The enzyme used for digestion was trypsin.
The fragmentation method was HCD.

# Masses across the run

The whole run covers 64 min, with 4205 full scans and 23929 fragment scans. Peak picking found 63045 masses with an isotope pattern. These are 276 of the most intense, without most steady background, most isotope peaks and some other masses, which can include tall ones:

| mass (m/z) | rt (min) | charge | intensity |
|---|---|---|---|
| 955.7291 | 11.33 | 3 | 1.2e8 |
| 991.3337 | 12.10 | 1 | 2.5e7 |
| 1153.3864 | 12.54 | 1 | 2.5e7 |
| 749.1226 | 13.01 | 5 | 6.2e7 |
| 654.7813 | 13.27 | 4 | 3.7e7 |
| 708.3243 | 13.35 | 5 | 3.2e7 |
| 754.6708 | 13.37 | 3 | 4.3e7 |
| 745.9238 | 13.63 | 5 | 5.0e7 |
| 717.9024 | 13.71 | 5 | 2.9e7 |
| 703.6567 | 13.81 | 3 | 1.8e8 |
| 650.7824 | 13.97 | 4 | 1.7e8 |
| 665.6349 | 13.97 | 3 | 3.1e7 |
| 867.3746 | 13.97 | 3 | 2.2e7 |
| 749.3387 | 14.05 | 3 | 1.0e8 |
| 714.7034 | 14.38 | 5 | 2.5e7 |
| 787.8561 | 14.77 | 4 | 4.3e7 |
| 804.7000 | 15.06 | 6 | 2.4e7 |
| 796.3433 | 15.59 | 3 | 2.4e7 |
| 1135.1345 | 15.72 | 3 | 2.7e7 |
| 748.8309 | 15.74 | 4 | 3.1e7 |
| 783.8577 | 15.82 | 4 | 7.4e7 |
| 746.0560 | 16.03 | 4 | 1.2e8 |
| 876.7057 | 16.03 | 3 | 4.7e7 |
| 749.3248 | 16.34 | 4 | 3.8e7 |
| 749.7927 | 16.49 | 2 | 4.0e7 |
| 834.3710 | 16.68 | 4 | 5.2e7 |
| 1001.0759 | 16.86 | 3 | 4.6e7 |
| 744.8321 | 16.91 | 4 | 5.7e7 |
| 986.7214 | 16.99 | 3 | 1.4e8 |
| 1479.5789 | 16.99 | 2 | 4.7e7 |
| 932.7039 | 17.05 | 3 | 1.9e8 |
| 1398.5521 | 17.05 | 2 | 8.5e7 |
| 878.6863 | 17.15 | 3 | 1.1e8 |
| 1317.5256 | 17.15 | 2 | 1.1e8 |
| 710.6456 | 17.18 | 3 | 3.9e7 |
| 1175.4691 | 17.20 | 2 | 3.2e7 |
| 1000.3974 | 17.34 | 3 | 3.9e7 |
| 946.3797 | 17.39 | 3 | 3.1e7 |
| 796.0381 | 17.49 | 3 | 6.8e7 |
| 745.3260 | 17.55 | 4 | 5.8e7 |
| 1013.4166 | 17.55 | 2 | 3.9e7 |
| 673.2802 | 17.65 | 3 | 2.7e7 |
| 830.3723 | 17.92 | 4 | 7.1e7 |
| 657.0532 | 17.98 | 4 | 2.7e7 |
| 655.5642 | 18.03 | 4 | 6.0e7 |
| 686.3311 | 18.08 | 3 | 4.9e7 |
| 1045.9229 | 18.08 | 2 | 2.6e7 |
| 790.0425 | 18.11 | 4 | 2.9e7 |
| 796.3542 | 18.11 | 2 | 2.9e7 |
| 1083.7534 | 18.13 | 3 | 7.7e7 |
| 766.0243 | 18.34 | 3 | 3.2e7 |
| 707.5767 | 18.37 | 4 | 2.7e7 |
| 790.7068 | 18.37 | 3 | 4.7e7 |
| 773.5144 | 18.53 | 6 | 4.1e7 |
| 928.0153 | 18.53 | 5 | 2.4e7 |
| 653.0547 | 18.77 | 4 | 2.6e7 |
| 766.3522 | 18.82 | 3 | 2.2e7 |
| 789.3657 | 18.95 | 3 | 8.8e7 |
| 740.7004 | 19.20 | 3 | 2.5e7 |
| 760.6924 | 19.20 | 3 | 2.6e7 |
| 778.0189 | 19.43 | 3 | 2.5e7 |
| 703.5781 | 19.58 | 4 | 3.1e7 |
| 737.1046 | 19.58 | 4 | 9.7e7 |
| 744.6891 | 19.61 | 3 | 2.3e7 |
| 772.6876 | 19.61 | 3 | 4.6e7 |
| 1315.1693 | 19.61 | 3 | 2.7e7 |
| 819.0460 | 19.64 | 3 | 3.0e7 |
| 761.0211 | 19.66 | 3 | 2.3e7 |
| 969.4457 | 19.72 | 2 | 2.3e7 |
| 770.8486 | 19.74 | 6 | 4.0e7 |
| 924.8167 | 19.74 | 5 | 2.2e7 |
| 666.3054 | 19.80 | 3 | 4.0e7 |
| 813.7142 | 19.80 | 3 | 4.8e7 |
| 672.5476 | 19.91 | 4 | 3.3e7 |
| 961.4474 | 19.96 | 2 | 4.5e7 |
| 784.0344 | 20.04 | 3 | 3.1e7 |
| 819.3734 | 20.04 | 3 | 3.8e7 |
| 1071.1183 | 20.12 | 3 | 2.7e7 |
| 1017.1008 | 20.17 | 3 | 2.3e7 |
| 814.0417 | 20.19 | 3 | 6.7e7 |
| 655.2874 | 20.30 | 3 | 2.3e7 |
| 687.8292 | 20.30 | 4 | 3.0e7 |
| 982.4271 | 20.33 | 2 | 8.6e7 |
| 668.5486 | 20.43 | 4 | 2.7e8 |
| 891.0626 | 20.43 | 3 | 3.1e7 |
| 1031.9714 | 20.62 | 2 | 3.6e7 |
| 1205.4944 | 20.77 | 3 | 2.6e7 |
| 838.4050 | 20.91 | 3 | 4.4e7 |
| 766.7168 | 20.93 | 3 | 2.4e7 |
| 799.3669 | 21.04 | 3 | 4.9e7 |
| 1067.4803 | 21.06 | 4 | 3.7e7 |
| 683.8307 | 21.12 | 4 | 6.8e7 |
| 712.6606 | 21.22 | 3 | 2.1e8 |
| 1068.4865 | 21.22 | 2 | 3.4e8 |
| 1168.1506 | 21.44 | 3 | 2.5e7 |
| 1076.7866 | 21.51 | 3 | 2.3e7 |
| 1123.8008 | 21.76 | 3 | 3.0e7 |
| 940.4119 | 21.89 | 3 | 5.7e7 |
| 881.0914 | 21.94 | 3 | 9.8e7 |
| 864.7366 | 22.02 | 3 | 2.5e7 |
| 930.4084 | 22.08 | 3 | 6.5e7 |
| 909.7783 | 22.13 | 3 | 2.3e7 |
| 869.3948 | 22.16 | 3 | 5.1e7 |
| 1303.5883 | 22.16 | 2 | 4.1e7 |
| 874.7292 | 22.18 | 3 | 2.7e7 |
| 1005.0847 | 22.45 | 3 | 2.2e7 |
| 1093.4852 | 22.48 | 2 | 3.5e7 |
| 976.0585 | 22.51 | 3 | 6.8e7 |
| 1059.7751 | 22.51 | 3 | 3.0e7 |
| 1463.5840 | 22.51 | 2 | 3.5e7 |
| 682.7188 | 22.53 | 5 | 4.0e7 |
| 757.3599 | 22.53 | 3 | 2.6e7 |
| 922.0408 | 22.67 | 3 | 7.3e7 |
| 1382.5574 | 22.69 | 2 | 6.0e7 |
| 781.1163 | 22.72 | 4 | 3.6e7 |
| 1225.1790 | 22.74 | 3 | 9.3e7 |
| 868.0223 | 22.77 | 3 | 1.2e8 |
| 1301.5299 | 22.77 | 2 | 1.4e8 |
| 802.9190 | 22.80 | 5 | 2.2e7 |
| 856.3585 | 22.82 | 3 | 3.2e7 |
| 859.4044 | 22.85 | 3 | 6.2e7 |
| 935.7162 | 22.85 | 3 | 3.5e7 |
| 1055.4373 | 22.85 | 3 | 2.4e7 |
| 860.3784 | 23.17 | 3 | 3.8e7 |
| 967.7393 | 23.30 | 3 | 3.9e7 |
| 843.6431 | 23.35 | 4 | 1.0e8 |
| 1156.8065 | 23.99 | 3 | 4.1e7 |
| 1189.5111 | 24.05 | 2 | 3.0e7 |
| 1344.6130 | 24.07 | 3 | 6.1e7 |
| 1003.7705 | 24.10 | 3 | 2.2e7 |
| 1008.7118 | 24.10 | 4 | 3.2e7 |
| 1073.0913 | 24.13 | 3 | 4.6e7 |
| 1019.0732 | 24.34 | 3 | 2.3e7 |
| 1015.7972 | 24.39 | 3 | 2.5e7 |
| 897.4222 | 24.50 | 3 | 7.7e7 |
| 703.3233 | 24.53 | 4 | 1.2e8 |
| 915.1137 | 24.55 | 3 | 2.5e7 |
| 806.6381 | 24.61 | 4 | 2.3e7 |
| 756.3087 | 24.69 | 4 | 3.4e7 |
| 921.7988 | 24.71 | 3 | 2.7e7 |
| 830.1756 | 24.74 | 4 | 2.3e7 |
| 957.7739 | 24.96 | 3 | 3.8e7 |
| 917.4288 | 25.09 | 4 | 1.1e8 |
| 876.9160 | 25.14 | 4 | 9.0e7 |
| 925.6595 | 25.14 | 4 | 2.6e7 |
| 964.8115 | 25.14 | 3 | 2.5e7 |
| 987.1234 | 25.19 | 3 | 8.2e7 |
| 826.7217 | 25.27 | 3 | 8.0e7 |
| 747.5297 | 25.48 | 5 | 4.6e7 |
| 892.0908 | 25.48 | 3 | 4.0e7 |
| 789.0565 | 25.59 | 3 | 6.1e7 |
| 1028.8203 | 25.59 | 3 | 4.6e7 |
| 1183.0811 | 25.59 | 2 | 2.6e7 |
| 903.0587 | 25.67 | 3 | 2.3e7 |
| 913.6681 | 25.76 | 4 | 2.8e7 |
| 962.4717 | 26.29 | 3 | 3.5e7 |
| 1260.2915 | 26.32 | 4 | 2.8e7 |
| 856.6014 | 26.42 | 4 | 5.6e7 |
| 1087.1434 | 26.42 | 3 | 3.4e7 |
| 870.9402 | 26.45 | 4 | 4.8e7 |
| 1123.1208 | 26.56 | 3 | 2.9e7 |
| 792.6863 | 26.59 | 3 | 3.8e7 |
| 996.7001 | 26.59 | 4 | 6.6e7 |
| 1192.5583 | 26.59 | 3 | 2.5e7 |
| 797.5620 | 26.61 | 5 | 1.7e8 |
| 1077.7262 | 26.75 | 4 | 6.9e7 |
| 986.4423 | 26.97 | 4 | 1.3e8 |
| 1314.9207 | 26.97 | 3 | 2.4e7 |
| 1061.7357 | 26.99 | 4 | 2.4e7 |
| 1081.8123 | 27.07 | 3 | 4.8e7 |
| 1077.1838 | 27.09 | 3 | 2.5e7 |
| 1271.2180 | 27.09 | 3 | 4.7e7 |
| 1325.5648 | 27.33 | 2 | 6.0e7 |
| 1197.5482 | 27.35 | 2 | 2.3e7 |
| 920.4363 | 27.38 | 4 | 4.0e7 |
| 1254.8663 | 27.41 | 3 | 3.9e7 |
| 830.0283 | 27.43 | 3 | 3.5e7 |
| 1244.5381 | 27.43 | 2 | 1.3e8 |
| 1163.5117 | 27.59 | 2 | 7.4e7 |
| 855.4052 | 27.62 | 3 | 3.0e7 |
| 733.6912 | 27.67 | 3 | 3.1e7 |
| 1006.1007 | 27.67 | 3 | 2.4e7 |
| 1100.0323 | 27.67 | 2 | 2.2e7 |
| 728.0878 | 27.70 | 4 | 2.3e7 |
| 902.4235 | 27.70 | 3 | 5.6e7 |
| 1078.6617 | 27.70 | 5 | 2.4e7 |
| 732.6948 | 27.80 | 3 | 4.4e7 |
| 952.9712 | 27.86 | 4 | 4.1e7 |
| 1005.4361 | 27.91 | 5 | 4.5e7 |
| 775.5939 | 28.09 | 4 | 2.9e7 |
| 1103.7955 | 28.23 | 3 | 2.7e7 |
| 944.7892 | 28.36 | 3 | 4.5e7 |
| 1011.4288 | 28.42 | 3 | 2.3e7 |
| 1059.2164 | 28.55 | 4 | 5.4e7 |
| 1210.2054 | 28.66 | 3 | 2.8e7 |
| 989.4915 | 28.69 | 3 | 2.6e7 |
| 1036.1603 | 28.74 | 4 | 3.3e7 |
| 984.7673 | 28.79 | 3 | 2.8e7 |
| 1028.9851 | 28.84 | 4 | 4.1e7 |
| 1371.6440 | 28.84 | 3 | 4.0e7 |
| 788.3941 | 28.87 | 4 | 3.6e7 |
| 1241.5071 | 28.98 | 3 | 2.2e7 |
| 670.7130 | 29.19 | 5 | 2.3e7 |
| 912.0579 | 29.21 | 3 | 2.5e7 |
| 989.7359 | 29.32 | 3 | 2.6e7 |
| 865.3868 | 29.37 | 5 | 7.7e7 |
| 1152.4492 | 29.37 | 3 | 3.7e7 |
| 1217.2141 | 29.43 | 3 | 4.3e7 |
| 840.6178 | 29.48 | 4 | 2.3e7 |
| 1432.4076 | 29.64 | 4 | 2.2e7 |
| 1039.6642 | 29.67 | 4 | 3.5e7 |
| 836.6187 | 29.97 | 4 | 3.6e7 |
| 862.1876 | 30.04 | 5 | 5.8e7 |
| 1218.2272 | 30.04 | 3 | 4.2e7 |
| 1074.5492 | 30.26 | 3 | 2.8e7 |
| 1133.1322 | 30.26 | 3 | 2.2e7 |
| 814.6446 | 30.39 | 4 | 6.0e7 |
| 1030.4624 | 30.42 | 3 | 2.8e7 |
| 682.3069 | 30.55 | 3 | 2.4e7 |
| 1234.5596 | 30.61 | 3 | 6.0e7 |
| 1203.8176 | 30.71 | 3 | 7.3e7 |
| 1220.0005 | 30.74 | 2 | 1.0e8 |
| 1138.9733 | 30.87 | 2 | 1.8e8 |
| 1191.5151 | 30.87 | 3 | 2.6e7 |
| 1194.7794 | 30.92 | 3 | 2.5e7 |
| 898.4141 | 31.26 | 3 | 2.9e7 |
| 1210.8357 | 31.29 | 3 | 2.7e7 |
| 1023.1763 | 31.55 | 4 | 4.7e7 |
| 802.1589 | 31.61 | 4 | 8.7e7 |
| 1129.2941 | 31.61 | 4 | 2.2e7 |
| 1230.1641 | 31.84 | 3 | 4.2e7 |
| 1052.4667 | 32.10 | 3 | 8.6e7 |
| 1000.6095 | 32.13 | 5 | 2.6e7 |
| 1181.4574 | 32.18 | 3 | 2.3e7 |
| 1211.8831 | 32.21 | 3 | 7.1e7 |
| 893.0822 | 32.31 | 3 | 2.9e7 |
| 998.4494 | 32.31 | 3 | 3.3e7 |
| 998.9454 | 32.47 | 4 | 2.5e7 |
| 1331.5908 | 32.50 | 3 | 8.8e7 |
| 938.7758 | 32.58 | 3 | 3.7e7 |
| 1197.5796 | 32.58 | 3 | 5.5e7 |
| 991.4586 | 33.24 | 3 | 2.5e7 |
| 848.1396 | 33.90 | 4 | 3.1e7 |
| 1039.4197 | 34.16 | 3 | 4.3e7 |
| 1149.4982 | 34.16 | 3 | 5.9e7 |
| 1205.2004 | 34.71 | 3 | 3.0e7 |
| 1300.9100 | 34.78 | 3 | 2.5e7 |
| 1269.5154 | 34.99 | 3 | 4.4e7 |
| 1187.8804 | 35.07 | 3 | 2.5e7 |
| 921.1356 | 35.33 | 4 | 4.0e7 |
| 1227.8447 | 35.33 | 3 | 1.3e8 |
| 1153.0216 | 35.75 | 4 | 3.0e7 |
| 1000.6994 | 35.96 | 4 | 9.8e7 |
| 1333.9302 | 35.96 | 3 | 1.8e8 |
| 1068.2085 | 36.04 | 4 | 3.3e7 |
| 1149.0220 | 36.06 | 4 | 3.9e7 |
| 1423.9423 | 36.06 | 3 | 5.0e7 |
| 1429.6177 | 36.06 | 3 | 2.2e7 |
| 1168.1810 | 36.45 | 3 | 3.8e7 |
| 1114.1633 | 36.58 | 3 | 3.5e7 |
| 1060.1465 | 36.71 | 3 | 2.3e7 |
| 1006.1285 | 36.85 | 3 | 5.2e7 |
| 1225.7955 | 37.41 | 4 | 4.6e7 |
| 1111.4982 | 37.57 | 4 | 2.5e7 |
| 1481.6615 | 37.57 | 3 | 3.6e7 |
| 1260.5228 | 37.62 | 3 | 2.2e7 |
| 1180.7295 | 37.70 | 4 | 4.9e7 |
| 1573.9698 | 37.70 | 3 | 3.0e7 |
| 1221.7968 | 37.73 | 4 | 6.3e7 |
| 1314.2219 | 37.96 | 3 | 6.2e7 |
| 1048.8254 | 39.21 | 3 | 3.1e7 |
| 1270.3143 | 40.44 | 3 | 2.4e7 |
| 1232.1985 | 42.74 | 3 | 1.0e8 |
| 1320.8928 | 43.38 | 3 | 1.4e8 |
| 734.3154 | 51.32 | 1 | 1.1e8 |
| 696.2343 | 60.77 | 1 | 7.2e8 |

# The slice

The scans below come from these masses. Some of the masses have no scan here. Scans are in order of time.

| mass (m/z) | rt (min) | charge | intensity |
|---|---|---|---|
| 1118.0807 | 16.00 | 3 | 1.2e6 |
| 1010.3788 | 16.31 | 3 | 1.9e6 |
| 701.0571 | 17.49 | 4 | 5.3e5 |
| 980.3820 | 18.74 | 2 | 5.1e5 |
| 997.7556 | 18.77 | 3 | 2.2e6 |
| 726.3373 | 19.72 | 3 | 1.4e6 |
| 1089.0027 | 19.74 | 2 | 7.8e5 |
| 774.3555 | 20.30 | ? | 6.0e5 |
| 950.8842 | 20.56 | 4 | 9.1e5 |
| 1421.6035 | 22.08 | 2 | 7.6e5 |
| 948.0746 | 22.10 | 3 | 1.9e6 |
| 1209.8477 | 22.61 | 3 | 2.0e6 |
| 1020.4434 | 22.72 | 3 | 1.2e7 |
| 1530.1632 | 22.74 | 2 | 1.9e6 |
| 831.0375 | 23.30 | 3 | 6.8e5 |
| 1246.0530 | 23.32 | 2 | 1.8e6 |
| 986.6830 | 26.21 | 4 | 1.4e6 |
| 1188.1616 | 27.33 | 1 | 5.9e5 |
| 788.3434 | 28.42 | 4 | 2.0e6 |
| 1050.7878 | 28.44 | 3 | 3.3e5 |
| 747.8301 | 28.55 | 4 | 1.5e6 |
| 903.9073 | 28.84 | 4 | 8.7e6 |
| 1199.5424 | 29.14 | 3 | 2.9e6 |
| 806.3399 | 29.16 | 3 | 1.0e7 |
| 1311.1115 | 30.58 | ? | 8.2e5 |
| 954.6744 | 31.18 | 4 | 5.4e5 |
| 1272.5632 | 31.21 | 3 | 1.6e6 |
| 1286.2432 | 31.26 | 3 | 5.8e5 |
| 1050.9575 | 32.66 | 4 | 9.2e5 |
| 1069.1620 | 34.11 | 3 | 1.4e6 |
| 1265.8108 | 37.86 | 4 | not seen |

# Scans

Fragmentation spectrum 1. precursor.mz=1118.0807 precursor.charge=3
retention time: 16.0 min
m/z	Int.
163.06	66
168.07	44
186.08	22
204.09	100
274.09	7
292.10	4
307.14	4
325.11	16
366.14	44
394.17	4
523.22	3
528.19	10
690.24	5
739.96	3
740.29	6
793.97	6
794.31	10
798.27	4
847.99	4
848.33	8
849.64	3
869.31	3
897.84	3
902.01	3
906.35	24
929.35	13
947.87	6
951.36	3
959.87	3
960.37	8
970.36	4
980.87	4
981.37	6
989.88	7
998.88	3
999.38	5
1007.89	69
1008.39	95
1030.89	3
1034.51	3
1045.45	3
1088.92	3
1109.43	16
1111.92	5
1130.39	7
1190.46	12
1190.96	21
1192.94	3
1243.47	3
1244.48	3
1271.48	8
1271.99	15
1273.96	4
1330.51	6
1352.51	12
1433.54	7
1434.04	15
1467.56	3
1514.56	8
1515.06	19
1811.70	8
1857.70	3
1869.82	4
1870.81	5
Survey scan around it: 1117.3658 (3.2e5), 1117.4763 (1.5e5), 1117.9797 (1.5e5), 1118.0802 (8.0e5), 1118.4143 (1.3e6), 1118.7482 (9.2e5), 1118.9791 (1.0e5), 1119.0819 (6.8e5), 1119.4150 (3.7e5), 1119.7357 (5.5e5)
Proposed peptide: NETHSIC(+57.02)TAC(+57.02)DESC(+57.02)K plus an N-glycan near 1541 Da; its composition is open
Posterior probability: 90%
Marked peaks: oxonium HexNAc at 204.09 | Y1(2+) M+1 at 1008.39 | Y1(2+) at 1007.89 | oxonium HexNAc-2H2O at 168.07 | oxonium HexHexNAc at 366.14 | Y0(2+) at 906.35 | oxonium HexNAc-H2O at 186.08 | Y3(2+) M+1 at 1190.96 | Y2(2+) at 1109.43 | Y3(2+) at 1190.46 | Y5(2+) at 1352.51 | oxonium Hex2HexNAc at 528.19 | Y3(3+) M+1 at 794.31 | Y4(3+) M+1 at 848.33 | Y0 at 1811.70 | b11-H2O at 1271.48 | y9 at 1130.39 | Y2(3+) M+1 at 740.29 | y11 at 1330.51 | Y3(3+) at 793.97 | Y4(3+) at 847.99 | y2 at 307.14 | y8 at 970.36 | y3 at 394.17 | y6 at 798.27 | y4 at 523.22 | y7 at 869.31 | Y2(3+) at 739.96 | Y5(3+) at 902.01 | y10 M+1 at 1244.48 | y12 at 1467.56 | y10 at 1243.47

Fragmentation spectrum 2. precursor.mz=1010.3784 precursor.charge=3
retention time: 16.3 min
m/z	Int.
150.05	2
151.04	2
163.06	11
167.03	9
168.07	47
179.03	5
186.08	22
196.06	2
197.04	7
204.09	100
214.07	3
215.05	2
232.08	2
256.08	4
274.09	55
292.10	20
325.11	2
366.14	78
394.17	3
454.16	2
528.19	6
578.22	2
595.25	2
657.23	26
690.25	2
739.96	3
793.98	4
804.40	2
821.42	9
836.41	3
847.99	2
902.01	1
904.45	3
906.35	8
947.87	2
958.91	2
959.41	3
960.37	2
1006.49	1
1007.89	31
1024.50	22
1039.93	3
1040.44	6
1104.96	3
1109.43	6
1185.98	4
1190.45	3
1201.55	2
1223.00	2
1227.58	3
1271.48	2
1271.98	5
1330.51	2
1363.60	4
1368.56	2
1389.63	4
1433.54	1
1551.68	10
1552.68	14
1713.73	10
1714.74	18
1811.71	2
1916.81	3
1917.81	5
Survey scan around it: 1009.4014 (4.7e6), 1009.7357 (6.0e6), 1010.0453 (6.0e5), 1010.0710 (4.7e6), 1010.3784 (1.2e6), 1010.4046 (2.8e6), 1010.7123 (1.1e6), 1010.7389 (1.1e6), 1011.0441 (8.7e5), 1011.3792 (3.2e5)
Proposed peptide: no peptide assigned

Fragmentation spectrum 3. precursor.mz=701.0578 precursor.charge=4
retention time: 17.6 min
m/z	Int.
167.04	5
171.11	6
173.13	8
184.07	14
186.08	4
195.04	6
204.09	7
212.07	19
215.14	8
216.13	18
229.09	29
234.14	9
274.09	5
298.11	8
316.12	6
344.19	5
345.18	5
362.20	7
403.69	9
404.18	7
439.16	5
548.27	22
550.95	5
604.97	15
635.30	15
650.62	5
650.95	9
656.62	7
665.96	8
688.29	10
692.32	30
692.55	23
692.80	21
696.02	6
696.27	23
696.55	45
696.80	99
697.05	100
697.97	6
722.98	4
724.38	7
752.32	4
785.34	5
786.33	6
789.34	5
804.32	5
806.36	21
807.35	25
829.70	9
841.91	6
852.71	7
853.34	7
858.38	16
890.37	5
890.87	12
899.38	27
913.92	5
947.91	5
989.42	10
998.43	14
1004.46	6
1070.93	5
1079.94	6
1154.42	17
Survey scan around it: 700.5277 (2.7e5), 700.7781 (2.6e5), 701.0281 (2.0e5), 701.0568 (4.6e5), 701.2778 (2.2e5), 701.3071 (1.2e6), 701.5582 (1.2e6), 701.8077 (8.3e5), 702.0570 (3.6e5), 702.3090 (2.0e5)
Proposed peptide: NNSLSKPDDSTEAHEGDPTNGSGEQSK
Posterior probability: 90%
Marked peaks: precursor-NH3(4+) M+1 at 697.05 | precursor-NH3(4+) at 696.80 | precursor-H2O(4+) at 696.55 | y7 at 692.32 | b2 at 229.09 | b17(2+) at 899.38 | y5 at 548.27 | y8 at 806.36 | b2-NH3 at 212.07 | y2-H2O at 216.13 | y25(3+) at 858.38 | y6 at 635.30 | b19(2+) at 998.43 | b17-NH3(2+) at 890.87 | b19-H2O(2+) at 989.42 | y8(2+) at 403.69 | y2 at 234.14 | b19(3+) at 665.96 | b3-H2O at 298.11 | y3 at 362.20 | y10 at 1004.46 | b3 at 316.12 | y3-NH3 at 345.18 | y3-H2O at 344.19 | y8-NH3 at 789.34 | b18(2+) at 947.91 | internal-HEGD at 439.16 | y21-NH3(2+) at 1070.93 | b21(3+) at 722.98

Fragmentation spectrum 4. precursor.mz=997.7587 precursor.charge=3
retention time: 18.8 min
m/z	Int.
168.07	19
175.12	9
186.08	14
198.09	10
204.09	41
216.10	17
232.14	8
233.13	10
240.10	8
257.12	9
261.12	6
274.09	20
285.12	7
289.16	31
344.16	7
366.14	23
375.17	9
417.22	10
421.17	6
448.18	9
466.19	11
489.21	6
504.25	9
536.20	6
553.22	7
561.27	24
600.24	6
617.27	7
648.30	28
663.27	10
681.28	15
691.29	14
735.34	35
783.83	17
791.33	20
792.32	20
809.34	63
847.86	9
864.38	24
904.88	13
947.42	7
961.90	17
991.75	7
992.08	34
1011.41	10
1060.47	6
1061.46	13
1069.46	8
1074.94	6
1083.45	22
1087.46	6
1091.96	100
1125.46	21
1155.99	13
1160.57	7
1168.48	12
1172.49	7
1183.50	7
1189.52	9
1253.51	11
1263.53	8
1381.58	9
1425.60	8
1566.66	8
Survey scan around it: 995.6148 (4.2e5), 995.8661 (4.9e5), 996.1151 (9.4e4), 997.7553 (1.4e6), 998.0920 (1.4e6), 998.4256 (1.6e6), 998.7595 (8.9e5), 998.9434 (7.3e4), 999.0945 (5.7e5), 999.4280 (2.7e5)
Proposed peptide: QSSYSQQPYNNQGQQQNM(+15.99)ESSGSQGGR
Posterior probability: 99%
Marked peaks: y20(2+) at 1091.96 | b7 at 809.34 | y8 at 735.34 | precursor-NH3(3+) at 992.08 | y3 at 289.16 | y7 at 648.30 | y6 at 561.27 | y9 at 864.38 | y20-NH3(2+) at 1083.45 | y11 at 1125.46 | b7-NH3 at 792.32 | b7-H2O at 791.33 | y18(2+) at 961.90 | y15(2+) at 783.83 | b2 at 216.10 | b6 at 681.28 | y13(2+) at 691.29 | y17(2+) at 904.88 | y11-CH4SO at 1061.46 | y21(2+) at 1155.99 | b4 at 466.19 | y12 at 1253.51 | y4 at 417.22 | y10 at 1011.41 | b6-H2O at 663.27 | internal-PY-CO at 233.13 | b2-H2O at 198.09 | internal-QQ at 257.12 | y12-CH4SO at 1189.52 | y5 at 504.25 | y1 at 175.12 | internal-PYN at 375.17 | b4-H2O at 448.18 | y13 at 1381.58 | y16(2+) at 847.86 | b9 at 1069.46 | y23(2+) at 1263.53 | y15 at 1566.66 | y2 at 232.14 | b12 at 1425.60 | b3-H2O at 285.12 | b10 at 1183.50 | y10-CH4SO at 947.42 | internal-PYNNQ at 617.27 | internal-SQQ at 344.16 | precursor-H2O(3+) at 991.75 | b5 at 553.22 | b5-NH3 at 536.20 | internal-PYNN at 489.21 | internal-PY at 261.12

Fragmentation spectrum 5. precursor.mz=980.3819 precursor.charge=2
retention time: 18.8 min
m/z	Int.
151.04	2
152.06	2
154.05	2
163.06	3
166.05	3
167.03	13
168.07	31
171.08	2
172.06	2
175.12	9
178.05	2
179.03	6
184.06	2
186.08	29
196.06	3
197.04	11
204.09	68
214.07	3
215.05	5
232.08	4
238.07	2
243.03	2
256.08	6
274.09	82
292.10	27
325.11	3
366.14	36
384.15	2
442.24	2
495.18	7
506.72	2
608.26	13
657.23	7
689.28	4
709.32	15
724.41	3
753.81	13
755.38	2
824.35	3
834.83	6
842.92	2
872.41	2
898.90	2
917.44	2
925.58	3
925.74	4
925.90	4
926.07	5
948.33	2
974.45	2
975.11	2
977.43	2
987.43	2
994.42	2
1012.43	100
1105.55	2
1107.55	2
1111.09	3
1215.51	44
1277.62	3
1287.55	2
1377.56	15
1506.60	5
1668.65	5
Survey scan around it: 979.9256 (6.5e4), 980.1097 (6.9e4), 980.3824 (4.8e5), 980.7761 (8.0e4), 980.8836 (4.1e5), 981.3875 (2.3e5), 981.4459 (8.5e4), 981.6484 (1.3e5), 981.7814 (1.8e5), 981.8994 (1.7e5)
Proposed peptide: none found

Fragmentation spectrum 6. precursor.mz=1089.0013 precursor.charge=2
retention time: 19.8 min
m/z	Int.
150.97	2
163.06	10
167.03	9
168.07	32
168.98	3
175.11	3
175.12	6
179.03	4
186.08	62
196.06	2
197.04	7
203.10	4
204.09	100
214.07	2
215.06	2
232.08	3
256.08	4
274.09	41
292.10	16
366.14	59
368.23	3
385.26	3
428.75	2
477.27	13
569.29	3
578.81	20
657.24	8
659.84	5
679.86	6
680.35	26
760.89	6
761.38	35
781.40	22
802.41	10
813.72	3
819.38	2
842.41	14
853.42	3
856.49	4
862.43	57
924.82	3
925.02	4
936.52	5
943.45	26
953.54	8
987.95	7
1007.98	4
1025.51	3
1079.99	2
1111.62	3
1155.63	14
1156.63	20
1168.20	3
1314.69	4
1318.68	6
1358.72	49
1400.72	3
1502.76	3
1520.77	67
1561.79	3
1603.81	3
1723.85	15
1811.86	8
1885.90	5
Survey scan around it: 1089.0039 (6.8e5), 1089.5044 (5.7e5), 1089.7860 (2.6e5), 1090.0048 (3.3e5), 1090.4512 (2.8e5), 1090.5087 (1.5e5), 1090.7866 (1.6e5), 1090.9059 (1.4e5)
Proposed peptide: TTPPTTATPIR plus O-linked sugar of composition HexNAc2Hex2NeuAc1 (+1021.360 Da), site not determined
Posterior probability: 90%
Marked peaks: oxonium HexNAc at 204.09 | oxonium HexNAc-H2O at 186.08 | oxonium HexHexNAc at 366.14 | Y1 at 1358.72 | oxonium NeuAc-H2O at 274.09 | oxonium HexNAc-2H2O at 168.07 | Y0 M+1 at 1156.63 | oxonium NeuAc at 292.10 | Y0 at 1155.63 | y9(2+) at 477.27 | y9 at 953.54 | oxonium HexHexNAcNeuAc at 657.24 | Y1(2+) at 679.86 | y1 at 175.12 | y9-NH3 at 936.52 | y8 at 856.49 | b2 at 203.10 | y3 at 385.26 | internal-PPTTAT at 569.29 | y3-NH3 at 368.23 | a2 at 175.11 | y8(2+) at 428.75

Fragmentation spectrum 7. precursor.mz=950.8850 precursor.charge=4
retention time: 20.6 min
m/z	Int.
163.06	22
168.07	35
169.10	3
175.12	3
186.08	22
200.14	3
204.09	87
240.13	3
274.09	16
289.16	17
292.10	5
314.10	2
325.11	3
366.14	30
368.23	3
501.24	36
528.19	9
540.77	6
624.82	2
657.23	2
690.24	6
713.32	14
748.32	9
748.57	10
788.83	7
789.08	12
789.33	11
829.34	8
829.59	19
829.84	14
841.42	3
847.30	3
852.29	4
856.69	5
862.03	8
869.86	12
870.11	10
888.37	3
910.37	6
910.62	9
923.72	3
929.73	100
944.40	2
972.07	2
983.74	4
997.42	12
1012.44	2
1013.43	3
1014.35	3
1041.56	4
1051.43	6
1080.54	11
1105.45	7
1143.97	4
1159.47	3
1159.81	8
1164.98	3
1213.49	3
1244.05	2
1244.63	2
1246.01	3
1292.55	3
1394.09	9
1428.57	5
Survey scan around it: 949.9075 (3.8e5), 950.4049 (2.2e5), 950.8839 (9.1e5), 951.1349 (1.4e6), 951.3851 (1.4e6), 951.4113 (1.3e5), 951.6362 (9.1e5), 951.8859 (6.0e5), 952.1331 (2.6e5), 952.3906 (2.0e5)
Proposed peptide: DSEAFC(+57.02)HANC(+57.02)SGPAPAAKPDPDGGR, glycosylated (about 1216 Da of glycan, composition uncertain)
Posterior probability: 90%
Marked peaks: Y1(3+) at 929.73 | oxonium HexNAc at 204.09 | y5 at 501.24 | oxonium HexNAc-2H2O at 168.07 | oxonium HexHexNAc at 366.14 | oxonium HexNAc-H2O at 186.08 | Y4(4+) M+1 at 829.59 | y3 at 289.16 | Y4(4+) M+2 at 829.84 | y7 at 713.32 | Y3(4+) M+1 at 789.08 | Y2(3+) at 997.42 | Y5(4+) at 869.86 | Y3(4+) M+2 at 789.33 | y11 at 1080.54 | Y2(4+) M+1 at 748.57 | Y5(4+) M+1 at 870.11 | Y1(2+) at 1394.09 | oxonium Hex2HexNAc at 528.19 | Y2(4+) at 748.32 | Y5(3+) M+1 at 1159.81 | Y4(4+) at 829.34 | Y0(3+) at 862.03 | Y3(4+) at 788.83 | Y4(3+) at 1105.45 | y11(2+) at 540.77 | Y3(3+) at 1051.43 | Y5(3+) at 1159.47 | Y0(2+) at 1292.55 | internal-PA at 169.10 | internal-PAAK at 368.23 | internal-AK at 200.14 | internal-APA at 240.13 | b7 at 847.30 | y1 at 175.12 | b3-H2O at 314.10 | y13(2+) at 624.82

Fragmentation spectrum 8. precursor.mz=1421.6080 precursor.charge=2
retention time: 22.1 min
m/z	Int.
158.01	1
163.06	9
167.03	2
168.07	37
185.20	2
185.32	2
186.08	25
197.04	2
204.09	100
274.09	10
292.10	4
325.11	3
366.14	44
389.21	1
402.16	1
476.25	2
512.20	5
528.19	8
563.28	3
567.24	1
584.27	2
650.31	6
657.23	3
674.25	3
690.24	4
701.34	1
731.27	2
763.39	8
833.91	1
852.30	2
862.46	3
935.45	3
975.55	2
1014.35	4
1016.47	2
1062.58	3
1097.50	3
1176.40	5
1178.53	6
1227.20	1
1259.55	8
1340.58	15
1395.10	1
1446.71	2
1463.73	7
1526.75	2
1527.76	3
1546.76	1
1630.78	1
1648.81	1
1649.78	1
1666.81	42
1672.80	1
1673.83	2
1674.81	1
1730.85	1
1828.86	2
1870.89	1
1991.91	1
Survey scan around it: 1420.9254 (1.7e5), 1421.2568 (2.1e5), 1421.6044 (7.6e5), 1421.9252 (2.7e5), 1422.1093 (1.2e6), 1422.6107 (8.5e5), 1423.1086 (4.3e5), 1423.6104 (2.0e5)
Proposed peptide: SENASLVLSSSNQK carrying about 1378 Da of N-glycan of unsettled composition
Posterior probability: 90%
Marked peaks: oxonium HexNAc at 204.09 | oxonium HexHexNAc at 366.14 | Y1 at 1666.81 | oxonium HexNAc-2H2O at 168.07 | oxonium HexNAc-H2O at 186.08 | oxonium Hex2HexNAc at 528.19 | y7 at 763.39 | Y0 at 1463.73 | Y5(2+) at 1178.53 | y6 at 650.31 | Y4(2+) at 1097.50 | y8 at 862.46 | y5 at 563.28 | y10 at 1062.58 | Y2(2+) at 935.45 | Y3(2+) at 1016.47 | y4 at 476.25 | b6-H2O at 584.27 | y9 at 975.55 | Y1(2+) at 833.91 | b4 at 402.16 | y3 at 389.21 | b7 at 701.34

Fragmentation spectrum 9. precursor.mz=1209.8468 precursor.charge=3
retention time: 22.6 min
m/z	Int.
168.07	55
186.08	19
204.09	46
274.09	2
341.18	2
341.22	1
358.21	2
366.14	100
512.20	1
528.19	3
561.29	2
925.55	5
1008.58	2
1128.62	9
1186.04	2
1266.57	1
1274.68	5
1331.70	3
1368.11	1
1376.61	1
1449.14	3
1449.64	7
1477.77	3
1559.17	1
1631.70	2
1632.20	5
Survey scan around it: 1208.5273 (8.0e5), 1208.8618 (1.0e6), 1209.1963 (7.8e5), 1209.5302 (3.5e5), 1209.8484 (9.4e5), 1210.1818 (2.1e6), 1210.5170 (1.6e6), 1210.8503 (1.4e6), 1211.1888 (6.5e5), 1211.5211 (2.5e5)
Proposed peptide: LLNINPN(+2701.98)K
Posterior probability: 90%
Marked peaks: oxonium HexHexNAc at 366.14 | oxonium HexNAc-2H2O at 168.07 | oxonium HexNAc at 204.09 | oxonium HexNAc-H2O at 186.08 | Y1 at 1128.62 | Y1+Fuc at 1274.68 | Y0 at 925.55 | oxonium Hex2HexNAc at 528.19 | Y2 at 1331.70 | Y2+Fuc at 1477.77 | y3 at 358.21 | y3-NH3 at 341.18 | b3 at 341.22 | oxonium HexHexNAcFuc at 512.20

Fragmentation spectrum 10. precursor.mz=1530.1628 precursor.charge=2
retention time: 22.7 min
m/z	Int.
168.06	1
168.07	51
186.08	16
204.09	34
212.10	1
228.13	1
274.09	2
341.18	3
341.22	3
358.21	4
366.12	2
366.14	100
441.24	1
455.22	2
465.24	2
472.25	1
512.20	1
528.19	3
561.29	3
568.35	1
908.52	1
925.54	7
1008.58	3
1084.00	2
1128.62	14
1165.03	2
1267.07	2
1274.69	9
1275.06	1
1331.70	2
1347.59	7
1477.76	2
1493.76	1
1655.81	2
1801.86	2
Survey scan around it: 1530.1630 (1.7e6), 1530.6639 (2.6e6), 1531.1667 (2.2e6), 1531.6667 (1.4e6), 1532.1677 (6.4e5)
Proposed peptide: LLNINPN(+2133.77)K
Posterior probability: 90%
Marked peaks: oxonium HexHexNAc at 366.14 | oxonium HexNAc-2H2O at 168.07 | oxonium HexNAc at 204.09 | oxonium HexNAc-H2O at 186.08 | Y1 at 1128.62 | Y1+Fuc at 1274.69 | Y0 at 925.54 | y3 at 358.21 | y3-NH3 at 341.18 | b3 at 341.22 | oxonium Hex2HexNAc at 528.19 | Y2 at 1331.70 | Y4 at 1655.81 | Y2+Fuc at 1477.76 | y4-NH3 at 455.22 | y4 at 472.25 | internal-NP at 212.10 | b5 at 568.35 | Y3 at 1493.76 | oxonium HexHexNAcFuc at 512.20 | internal-LN at 228.13

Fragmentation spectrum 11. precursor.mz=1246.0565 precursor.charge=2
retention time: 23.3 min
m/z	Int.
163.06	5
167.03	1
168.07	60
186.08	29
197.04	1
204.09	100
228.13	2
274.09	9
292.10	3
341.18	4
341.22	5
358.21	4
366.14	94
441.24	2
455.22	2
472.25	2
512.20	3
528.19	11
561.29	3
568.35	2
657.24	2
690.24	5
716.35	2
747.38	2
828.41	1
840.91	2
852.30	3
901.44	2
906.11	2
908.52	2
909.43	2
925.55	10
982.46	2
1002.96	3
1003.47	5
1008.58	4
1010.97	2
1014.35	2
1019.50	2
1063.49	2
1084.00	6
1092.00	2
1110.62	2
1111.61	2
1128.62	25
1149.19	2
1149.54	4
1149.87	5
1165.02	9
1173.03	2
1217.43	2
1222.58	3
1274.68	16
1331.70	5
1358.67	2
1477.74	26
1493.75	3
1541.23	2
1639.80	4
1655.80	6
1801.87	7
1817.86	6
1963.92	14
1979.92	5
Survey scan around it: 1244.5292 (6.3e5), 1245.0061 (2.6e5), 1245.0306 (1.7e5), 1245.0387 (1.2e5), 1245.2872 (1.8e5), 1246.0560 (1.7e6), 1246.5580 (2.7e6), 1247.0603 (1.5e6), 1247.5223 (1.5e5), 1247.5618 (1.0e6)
Proposed peptide: LLNINPNK carrying about 1566 Da of N-glycan of unsettled composition
Posterior probability: 90%
Marked peaks: oxonium HexNAc at 204.09 | oxonium HexHexNAc at 366.14 | oxonium HexNAc-2H2O at 168.07 | oxonium HexNAc-H2O at 186.08 | Y2+Fuc at 1477.74 | Y1 at 1128.62 | Y1+Fuc at 1274.68 | oxonium Hex2HexNAc at 528.19 | Y0 at 925.55 | Y5 at 1817.86 | Y4 at 1655.80 | b3 at 341.22 | Y2 at 1331.70 | y3-NH3 at 341.18 | y3 at 358.21 | oxonium HexHexNAcFuc at 512.20 | Y3 at 1493.75 | b5 at 568.35 | y4 at 472.25 | y4-NH3 at 455.22 | internal-LN at 228.13 | Y5(2+) at 909.43 | Y3(2+) at 747.38 | Y4(2+) at 828.41

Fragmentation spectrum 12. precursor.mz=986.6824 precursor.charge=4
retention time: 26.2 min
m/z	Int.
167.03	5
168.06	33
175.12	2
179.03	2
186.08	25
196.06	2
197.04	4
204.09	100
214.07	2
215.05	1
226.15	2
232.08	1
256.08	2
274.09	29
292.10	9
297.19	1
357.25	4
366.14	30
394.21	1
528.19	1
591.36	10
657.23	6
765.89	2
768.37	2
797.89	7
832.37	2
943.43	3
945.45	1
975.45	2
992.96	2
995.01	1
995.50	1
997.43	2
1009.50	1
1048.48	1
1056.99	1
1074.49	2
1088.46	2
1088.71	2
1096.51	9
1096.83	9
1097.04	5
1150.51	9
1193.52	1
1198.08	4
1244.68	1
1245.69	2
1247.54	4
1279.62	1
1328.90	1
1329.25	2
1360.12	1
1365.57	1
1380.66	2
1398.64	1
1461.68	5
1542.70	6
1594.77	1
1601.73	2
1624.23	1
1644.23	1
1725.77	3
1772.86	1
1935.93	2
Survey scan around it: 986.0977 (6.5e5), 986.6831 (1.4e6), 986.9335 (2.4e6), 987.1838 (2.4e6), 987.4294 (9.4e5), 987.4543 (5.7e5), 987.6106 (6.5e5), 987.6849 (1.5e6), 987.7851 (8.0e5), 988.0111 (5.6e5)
Proposed peptide: unknown

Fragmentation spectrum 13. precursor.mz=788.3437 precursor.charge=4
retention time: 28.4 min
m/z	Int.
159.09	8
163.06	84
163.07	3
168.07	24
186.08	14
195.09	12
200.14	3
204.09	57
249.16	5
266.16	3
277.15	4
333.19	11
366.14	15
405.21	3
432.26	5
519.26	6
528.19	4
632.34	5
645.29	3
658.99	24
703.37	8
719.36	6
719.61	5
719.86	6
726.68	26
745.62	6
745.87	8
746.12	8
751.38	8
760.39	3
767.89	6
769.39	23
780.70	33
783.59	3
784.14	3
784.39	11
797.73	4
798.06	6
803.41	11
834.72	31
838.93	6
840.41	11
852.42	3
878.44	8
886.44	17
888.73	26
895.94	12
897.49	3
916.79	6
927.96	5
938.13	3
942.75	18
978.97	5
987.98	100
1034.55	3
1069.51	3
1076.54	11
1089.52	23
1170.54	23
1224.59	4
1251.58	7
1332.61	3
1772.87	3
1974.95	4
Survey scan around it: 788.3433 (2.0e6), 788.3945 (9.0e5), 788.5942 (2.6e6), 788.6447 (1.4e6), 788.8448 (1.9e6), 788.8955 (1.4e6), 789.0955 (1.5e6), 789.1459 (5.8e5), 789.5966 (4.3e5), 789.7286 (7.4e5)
Proposed peptide: GHTN(+1378.48)GTKPLDGFDVWK
Posterior probability: 90%
Marked peaks: Y1(2+) at 987.98 | oxonium HexNAc at 204.09 | Y3(3+) at 780.70 | Y4(3+) at 834.72 | Y5(3+) at 888.73 | Y2(3+) at 726.68 | oxonium HexNAc-2H2O at 168.07 | Y1(3+) at 658.99 | Y3(2+) at 1170.54 | Y2(2+) at 1089.52 | Y0(2+) at 886.44 | oxonium HexHexNAc at 366.14 | oxonium HexNAc-H2O at 186.08 | b2 at 195.09 | y2 at 333.19 | y9 at 1076.54 | y6 at 751.38 | imm(W) at 159.09 | Y4(2+) at 1251.58 | y3 at 432.26 | oxonium Hex2HexNAc at 528.19 | Y1 at 1974.95 | internal-PLDGFD at 645.29

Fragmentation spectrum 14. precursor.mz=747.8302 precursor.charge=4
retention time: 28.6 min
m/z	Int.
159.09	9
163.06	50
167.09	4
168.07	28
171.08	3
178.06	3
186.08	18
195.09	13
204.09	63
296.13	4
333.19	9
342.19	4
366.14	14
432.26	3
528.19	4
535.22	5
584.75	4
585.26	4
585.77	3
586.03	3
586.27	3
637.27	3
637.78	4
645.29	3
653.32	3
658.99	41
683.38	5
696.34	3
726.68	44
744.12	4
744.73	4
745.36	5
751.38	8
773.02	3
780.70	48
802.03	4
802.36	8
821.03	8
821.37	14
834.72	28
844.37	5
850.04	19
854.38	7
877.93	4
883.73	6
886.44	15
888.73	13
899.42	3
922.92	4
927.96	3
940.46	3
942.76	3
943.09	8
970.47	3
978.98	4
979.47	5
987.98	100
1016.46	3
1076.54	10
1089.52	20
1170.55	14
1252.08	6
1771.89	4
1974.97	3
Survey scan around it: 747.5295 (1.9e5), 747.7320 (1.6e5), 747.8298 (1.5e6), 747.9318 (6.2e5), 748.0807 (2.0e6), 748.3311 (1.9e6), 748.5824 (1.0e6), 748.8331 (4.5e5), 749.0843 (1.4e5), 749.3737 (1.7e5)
Proposed peptide: GHTN(+1216.42)GTKPLDGFDVWK
Posterior probability: 90%
Marked peaks: Y1(2+) at 987.98 | oxonium HexNAc at 204.09 | Y3(3+) at 780.70 | Y2(3+) at 726.68 | Y1(3+) at 658.99 | oxonium HexNAc-2H2O at 168.07 | Y4(3+) at 834.72 | Y2(2+) at 1089.52 | oxonium HexNAc-H2O at 186.08 | Y0(2+) at 886.44 | Y3(2+) at 1170.55 | oxonium HexHexNAc at 366.14 | b2 at 195.09 | Y5(3+) at 888.73 | y9 at 1076.54 | y2 at 333.19 | imm(W) at 159.09 | y6 at 751.38 | a2 at 167.09 | oxonium Hex2HexNAc at 528.19 | b3 at 296.13 | Y3(4+) M+2 at 586.27 | y3 at 432.26 | Y1 at 1974.97 | internal-PLDGFD at 645.29 | Y3(4+) M+1 at 586.03 | Y3(4+) at 585.77 | b7 at 696.34

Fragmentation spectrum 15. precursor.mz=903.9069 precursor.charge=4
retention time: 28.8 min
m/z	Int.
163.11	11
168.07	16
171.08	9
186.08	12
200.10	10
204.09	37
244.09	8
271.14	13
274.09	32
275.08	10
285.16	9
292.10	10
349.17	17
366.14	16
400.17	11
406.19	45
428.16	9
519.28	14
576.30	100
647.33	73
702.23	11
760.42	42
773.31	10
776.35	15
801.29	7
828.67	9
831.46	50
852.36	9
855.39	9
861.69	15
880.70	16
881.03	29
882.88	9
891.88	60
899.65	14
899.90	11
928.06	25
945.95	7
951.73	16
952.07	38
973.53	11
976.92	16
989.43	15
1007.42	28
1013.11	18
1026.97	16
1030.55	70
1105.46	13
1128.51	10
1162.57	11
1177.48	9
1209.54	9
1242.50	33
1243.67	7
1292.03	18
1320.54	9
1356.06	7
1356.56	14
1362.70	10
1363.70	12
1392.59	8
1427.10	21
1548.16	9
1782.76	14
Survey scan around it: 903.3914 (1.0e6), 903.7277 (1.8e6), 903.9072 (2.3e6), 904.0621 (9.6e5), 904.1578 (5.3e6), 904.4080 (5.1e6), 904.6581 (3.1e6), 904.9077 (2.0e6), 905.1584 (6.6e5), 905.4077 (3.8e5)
Proposed peptide: unknown

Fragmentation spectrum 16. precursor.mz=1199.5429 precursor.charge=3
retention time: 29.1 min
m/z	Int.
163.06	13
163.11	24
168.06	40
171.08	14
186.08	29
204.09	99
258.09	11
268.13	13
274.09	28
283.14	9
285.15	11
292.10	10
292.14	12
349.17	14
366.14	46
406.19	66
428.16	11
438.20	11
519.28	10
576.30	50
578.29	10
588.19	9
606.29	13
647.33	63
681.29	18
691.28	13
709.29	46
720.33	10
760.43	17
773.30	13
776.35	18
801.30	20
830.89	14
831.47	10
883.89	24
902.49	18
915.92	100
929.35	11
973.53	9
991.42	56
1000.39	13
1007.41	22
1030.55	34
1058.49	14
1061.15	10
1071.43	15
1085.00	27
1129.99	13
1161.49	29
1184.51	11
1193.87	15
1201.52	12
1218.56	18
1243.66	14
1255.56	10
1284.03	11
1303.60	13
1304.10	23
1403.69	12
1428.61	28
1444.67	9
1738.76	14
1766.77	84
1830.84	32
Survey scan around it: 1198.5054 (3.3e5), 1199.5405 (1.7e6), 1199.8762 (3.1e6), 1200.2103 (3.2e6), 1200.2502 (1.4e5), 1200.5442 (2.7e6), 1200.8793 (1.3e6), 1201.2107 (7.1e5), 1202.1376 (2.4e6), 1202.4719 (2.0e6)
Proposed peptide: unassigned

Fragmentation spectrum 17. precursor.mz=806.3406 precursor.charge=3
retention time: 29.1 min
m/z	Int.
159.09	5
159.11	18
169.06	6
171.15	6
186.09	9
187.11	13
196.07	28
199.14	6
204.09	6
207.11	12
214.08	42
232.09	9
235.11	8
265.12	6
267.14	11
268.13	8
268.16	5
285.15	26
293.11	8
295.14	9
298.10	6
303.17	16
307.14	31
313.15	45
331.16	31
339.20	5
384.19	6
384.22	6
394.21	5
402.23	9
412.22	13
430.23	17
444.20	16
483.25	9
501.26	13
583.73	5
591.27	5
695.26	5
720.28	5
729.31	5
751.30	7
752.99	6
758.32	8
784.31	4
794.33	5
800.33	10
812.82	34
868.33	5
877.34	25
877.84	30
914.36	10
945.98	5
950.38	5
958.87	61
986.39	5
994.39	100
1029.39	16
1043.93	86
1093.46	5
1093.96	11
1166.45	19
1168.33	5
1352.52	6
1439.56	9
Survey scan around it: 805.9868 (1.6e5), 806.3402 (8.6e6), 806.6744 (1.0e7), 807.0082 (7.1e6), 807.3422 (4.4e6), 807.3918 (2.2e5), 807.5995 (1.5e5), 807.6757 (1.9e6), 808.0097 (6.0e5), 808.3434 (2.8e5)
Proposed peptide: GSSVVAYEGQSWHDYC(+57.02)FHC(+57.02)K
Posterior probability: 99%
Marked peaks: y15(2+) at 994.39 | y16(2+) at 1043.93 | y14(2+) at 958.87 | b4-H2O at 313.15 | b3-H2O at 214.08 | y12(2+) at 812.82 | b4 at 331.16 | y2 at 307.14 | y13(2+) M+1 at 877.84 | y13(2+) at 877.34 | y8 at 1166.45 | internal-SV-CO at 159.11 | b5 at 430.23 | a4 at 303.17 | y3 at 444.20 | y7 at 1029.39 | b5-H2O at 412.22 | internal-SV at 187.11 | b6 at 501.26 | internal-AY-CO at 207.11 | y17(2+) M+1 at 1093.96 | precursor-H2O(3+) at 800.33 | y6 at 914.36 | a5 at 402.23 | internal-GQ at 186.09 | b3 at 232.09 | b6-H2O at 483.25 | y10 at 1439.56 | internal-YE at 293.11 | internal-AY at 235.11 | y18(3+) at 758.32 | y5 at 751.30 | internal-HC(+57.02) at 298.10 | y9 at 1352.52 | internal-VV at 199.14 | internal-YE-CO at 265.12 | internal-VV-CO at 171.15 | y13-H2O(2+) at 868.33 | imm(W) at 159.09 | y10(2+) at 720.28 | y8(2+) at 583.73 | y4 at 591.27 | y17(2+) at 1093.46 | y17(3+) at 729.31 | y11(2+) at 784.31

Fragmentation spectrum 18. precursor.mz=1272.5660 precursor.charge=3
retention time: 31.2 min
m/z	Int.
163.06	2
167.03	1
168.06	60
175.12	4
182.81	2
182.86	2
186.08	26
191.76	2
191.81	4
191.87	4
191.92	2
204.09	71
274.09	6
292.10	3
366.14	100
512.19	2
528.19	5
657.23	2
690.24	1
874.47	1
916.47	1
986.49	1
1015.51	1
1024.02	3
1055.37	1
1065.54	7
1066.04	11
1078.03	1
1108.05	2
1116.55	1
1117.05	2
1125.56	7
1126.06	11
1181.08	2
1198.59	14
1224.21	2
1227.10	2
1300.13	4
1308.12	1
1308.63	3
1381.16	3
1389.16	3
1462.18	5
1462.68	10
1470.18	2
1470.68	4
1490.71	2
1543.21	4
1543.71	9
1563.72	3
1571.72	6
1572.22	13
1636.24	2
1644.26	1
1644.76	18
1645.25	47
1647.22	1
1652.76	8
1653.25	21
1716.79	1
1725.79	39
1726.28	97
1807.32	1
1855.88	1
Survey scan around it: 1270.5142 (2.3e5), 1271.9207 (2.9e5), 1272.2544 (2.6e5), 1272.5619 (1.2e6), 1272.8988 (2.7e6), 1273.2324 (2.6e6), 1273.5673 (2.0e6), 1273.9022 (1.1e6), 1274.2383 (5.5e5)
Proposed peptide: no confident match

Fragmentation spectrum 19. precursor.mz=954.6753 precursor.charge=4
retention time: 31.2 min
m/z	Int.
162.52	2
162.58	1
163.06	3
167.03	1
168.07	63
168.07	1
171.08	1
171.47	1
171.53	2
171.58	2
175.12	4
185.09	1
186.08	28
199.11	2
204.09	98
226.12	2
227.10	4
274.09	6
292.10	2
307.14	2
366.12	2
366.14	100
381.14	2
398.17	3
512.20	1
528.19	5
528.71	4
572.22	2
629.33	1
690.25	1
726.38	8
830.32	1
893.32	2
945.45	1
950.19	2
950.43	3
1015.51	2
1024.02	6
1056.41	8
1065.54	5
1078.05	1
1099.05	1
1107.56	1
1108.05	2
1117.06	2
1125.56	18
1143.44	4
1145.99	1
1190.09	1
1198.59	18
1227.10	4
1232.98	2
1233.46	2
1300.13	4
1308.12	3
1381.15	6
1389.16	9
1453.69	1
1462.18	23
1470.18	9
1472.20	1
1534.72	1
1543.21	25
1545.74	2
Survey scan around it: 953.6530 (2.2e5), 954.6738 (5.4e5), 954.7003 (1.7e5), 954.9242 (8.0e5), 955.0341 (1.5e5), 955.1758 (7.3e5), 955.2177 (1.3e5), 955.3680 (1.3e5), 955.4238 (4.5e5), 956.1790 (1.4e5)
Proposed peptide: unknown

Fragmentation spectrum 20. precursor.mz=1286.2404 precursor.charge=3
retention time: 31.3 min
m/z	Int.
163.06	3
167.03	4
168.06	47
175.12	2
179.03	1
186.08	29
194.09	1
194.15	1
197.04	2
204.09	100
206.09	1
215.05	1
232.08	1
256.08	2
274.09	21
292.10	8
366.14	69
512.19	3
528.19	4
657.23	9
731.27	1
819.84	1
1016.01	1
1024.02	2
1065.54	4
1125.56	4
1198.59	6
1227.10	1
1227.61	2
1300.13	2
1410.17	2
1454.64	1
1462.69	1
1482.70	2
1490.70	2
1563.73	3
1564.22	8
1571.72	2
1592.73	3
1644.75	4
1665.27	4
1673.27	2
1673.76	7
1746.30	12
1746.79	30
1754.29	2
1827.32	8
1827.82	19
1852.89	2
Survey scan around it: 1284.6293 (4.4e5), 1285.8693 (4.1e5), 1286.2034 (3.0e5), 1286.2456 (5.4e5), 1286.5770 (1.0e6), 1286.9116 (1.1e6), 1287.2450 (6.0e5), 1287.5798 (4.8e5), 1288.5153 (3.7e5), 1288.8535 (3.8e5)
Proposed peptide: not identified

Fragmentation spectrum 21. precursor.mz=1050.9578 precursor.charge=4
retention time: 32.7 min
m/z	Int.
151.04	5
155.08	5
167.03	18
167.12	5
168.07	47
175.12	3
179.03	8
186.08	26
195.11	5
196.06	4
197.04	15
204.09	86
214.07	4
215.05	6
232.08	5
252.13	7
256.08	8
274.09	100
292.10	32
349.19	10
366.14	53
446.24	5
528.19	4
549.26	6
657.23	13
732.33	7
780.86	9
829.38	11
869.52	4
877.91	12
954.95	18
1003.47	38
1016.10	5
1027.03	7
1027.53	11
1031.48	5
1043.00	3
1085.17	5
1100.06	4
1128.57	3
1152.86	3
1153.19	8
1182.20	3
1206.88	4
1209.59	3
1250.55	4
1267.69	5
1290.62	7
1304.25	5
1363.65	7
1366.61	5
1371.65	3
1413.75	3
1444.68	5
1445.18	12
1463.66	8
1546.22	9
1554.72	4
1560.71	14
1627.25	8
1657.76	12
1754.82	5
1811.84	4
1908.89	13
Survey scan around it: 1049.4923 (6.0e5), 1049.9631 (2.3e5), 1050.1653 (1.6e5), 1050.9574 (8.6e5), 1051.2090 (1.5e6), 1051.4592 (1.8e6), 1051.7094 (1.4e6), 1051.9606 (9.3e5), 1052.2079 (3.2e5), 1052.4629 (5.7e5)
Proposed peptide: unassigned

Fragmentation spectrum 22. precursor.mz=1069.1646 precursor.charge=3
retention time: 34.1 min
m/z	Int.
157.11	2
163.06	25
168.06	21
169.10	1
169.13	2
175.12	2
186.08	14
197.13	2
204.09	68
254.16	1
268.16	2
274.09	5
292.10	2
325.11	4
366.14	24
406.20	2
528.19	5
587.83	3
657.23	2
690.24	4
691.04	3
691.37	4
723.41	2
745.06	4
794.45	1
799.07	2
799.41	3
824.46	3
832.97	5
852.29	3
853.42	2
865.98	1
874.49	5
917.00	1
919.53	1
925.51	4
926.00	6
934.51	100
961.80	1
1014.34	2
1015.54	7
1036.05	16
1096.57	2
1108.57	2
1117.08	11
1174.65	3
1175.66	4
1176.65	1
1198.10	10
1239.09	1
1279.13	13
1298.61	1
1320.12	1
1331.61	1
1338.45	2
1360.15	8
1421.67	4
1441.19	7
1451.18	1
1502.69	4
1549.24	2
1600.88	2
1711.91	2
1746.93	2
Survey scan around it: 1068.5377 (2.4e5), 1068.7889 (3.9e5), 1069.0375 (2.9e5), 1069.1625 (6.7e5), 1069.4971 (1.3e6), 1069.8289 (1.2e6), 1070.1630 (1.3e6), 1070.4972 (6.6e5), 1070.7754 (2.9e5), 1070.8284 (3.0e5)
Proposed peptide: RPPLAELAALNLSGSR, glycosylated (about 1541 Da of glycan, composition uncertain)
Posterior probability: 90%
Marked peaks: Y1(2+) at 934.51 | oxonium HexNAc at 204.09 | oxonium HexHexNAc at 366.14 | oxonium HexNAc-2H2O at 168.06 | Y2(2+) at 1036.05 | oxonium HexNAc-H2O at 186.08 | Y5(2+) at 1279.13 | Y3(2+) at 1117.08 | Y4(2+) at 1198.10 | oxonium Hex2HexNAc at 528.19 | Y0(2+) at 832.97 | Y2(3+) M+1 at 691.37 | Y3(3+) at 745.06 | Y4(3+) M+1 at 799.41 | Y2(3+) at 691.04 | y1 at 175.12 | y1-H2O at 157.11 | y4 at 406.20 | Y4(3+) at 799.07 | b2 at 254.16 | b9 at 919.53

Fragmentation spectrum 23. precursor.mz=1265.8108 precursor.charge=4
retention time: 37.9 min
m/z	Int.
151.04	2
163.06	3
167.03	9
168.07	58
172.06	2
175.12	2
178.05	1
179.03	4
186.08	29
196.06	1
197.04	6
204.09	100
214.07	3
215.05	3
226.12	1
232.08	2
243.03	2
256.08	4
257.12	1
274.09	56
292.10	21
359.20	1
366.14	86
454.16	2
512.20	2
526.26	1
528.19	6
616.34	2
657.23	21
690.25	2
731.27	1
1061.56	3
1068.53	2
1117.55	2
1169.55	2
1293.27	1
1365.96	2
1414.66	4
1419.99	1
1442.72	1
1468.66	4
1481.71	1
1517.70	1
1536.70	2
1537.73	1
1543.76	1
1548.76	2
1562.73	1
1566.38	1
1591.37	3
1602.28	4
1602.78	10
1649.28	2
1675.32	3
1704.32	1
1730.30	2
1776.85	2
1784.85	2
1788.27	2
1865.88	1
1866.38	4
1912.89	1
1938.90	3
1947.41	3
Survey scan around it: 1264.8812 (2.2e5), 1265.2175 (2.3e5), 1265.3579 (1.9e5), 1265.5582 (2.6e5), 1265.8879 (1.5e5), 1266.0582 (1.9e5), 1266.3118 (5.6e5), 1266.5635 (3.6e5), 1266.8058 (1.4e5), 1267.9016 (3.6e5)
Proposed peptide: AGQPATAFSQQDLLDGAVLYSHN(+2059.73)GSLSPR
Posterior probability: 90%
Marked peaks: oxonium HexNAc at 204.09 | oxonium HexHexNAc at 366.14 | oxonium HexNAc-2H2O at 168.07 | oxonium NeuAc-H2O at 274.09 | oxonium HexNAc-H2O at 186.08 | oxonium NeuAc at 292.10 | oxonium HexHexNAcNeuAc at 657.23 | Y1(2+) M+1 at 1602.78 | oxonium Hex2HexNAc at 528.19 | Y1(2+) at 1602.28 | Y4(2+) M+1 at 1866.38 | Y1+Fuc(2+) at 1675.32 | oxonium HexHexNAcFuc at 512.20 | y6 at 616.34 | y1 at 175.12 | Y2+Fuc(2+) at 1776.85 | Y3(2+) at 1784.85 | Y1(3+) at 1068.53 | y3 at 359.20 | Y4(2+) at 1865.88 | b6 at 526.26 | b3 at 257.12 | internal-QP at 226.12

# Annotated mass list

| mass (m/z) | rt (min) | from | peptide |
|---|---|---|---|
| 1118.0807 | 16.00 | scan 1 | NETHSIC(+57.02)TAC(+57.02)DESC(+57.02)K with an N-glycan of about 1541 Da, composition not settled |
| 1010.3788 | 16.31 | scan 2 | unassigned |
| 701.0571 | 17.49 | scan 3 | NNSLSKPDDSTEAHEGDPTNGSGEQSK |
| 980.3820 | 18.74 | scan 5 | unassigned |
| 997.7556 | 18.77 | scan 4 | QSSYSQQPYNNQGQQQNM(+15.99)ESSGSQGGR |
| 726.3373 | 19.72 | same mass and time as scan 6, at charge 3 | TTPPTTATPIR, carrying O-linked sugar of composition HexNAc2Hex2NeuAc1 (+1021.360 Da) at an undetermined site |
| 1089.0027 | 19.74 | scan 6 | TTPPTTATPIR with O-linked sugar of composition HexNAc2Hex2NeuAc1 (+1021.360 Da); the site is not settled |
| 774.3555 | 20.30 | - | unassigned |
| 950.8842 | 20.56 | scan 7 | DSEAFC(+57.02)HANC(+57.02)SGPAPAAKPDPDGGR plus an N-glycan near 1216 Da; its composition is open |
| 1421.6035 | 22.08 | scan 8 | SENASLVLSSSNQK plus an N-glycan near 1378 Da; its composition is open |
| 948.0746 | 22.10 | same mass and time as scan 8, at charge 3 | SENASLVLSSSNQK carrying about 1378 Da of N-glycan of unsettled composition |
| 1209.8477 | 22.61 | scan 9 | LLNINPN(+2701.98)K |
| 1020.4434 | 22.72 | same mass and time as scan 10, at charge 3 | LLNINPN(+2133.77)K |
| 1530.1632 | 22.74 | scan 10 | LLNINPN(+2133.77)K |
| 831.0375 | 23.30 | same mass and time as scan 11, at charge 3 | LLNINPNK carrying about 1566 Da of N-glycan of unsettled composition |
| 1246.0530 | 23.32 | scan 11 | LLNINPNK with an N-glycan of about 1566 Da, composition not settled |
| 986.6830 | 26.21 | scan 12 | unassigned |
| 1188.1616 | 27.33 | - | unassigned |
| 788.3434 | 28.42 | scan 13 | GHTN(+1378.48)GTKPLDGFDVWK |
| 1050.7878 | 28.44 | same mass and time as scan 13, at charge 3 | GHTN(+1378.48)GTKPLDGFDVWK |
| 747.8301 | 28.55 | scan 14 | GHTN(+1216.42)GTKPLDGFDVWK |
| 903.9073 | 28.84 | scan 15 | unassigned |
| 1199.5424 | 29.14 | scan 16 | unassigned |
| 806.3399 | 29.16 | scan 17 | GSSVVAYEGQSWHDYC(+57.02)FHC(+57.02)K |
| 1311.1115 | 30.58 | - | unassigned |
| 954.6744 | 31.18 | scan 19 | unassigned |
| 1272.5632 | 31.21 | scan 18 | unassigned |
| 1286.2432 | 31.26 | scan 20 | unassigned |
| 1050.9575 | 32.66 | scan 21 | unassigned |
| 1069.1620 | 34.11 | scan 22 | RPPLAELAALNLSGSR, glycosylated (about 1541 Da of glycan, composition uncertain) |
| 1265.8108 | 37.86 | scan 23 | AGQPATAFSQQDLLDGAVLYSHN(+2059.73)GSLSPR |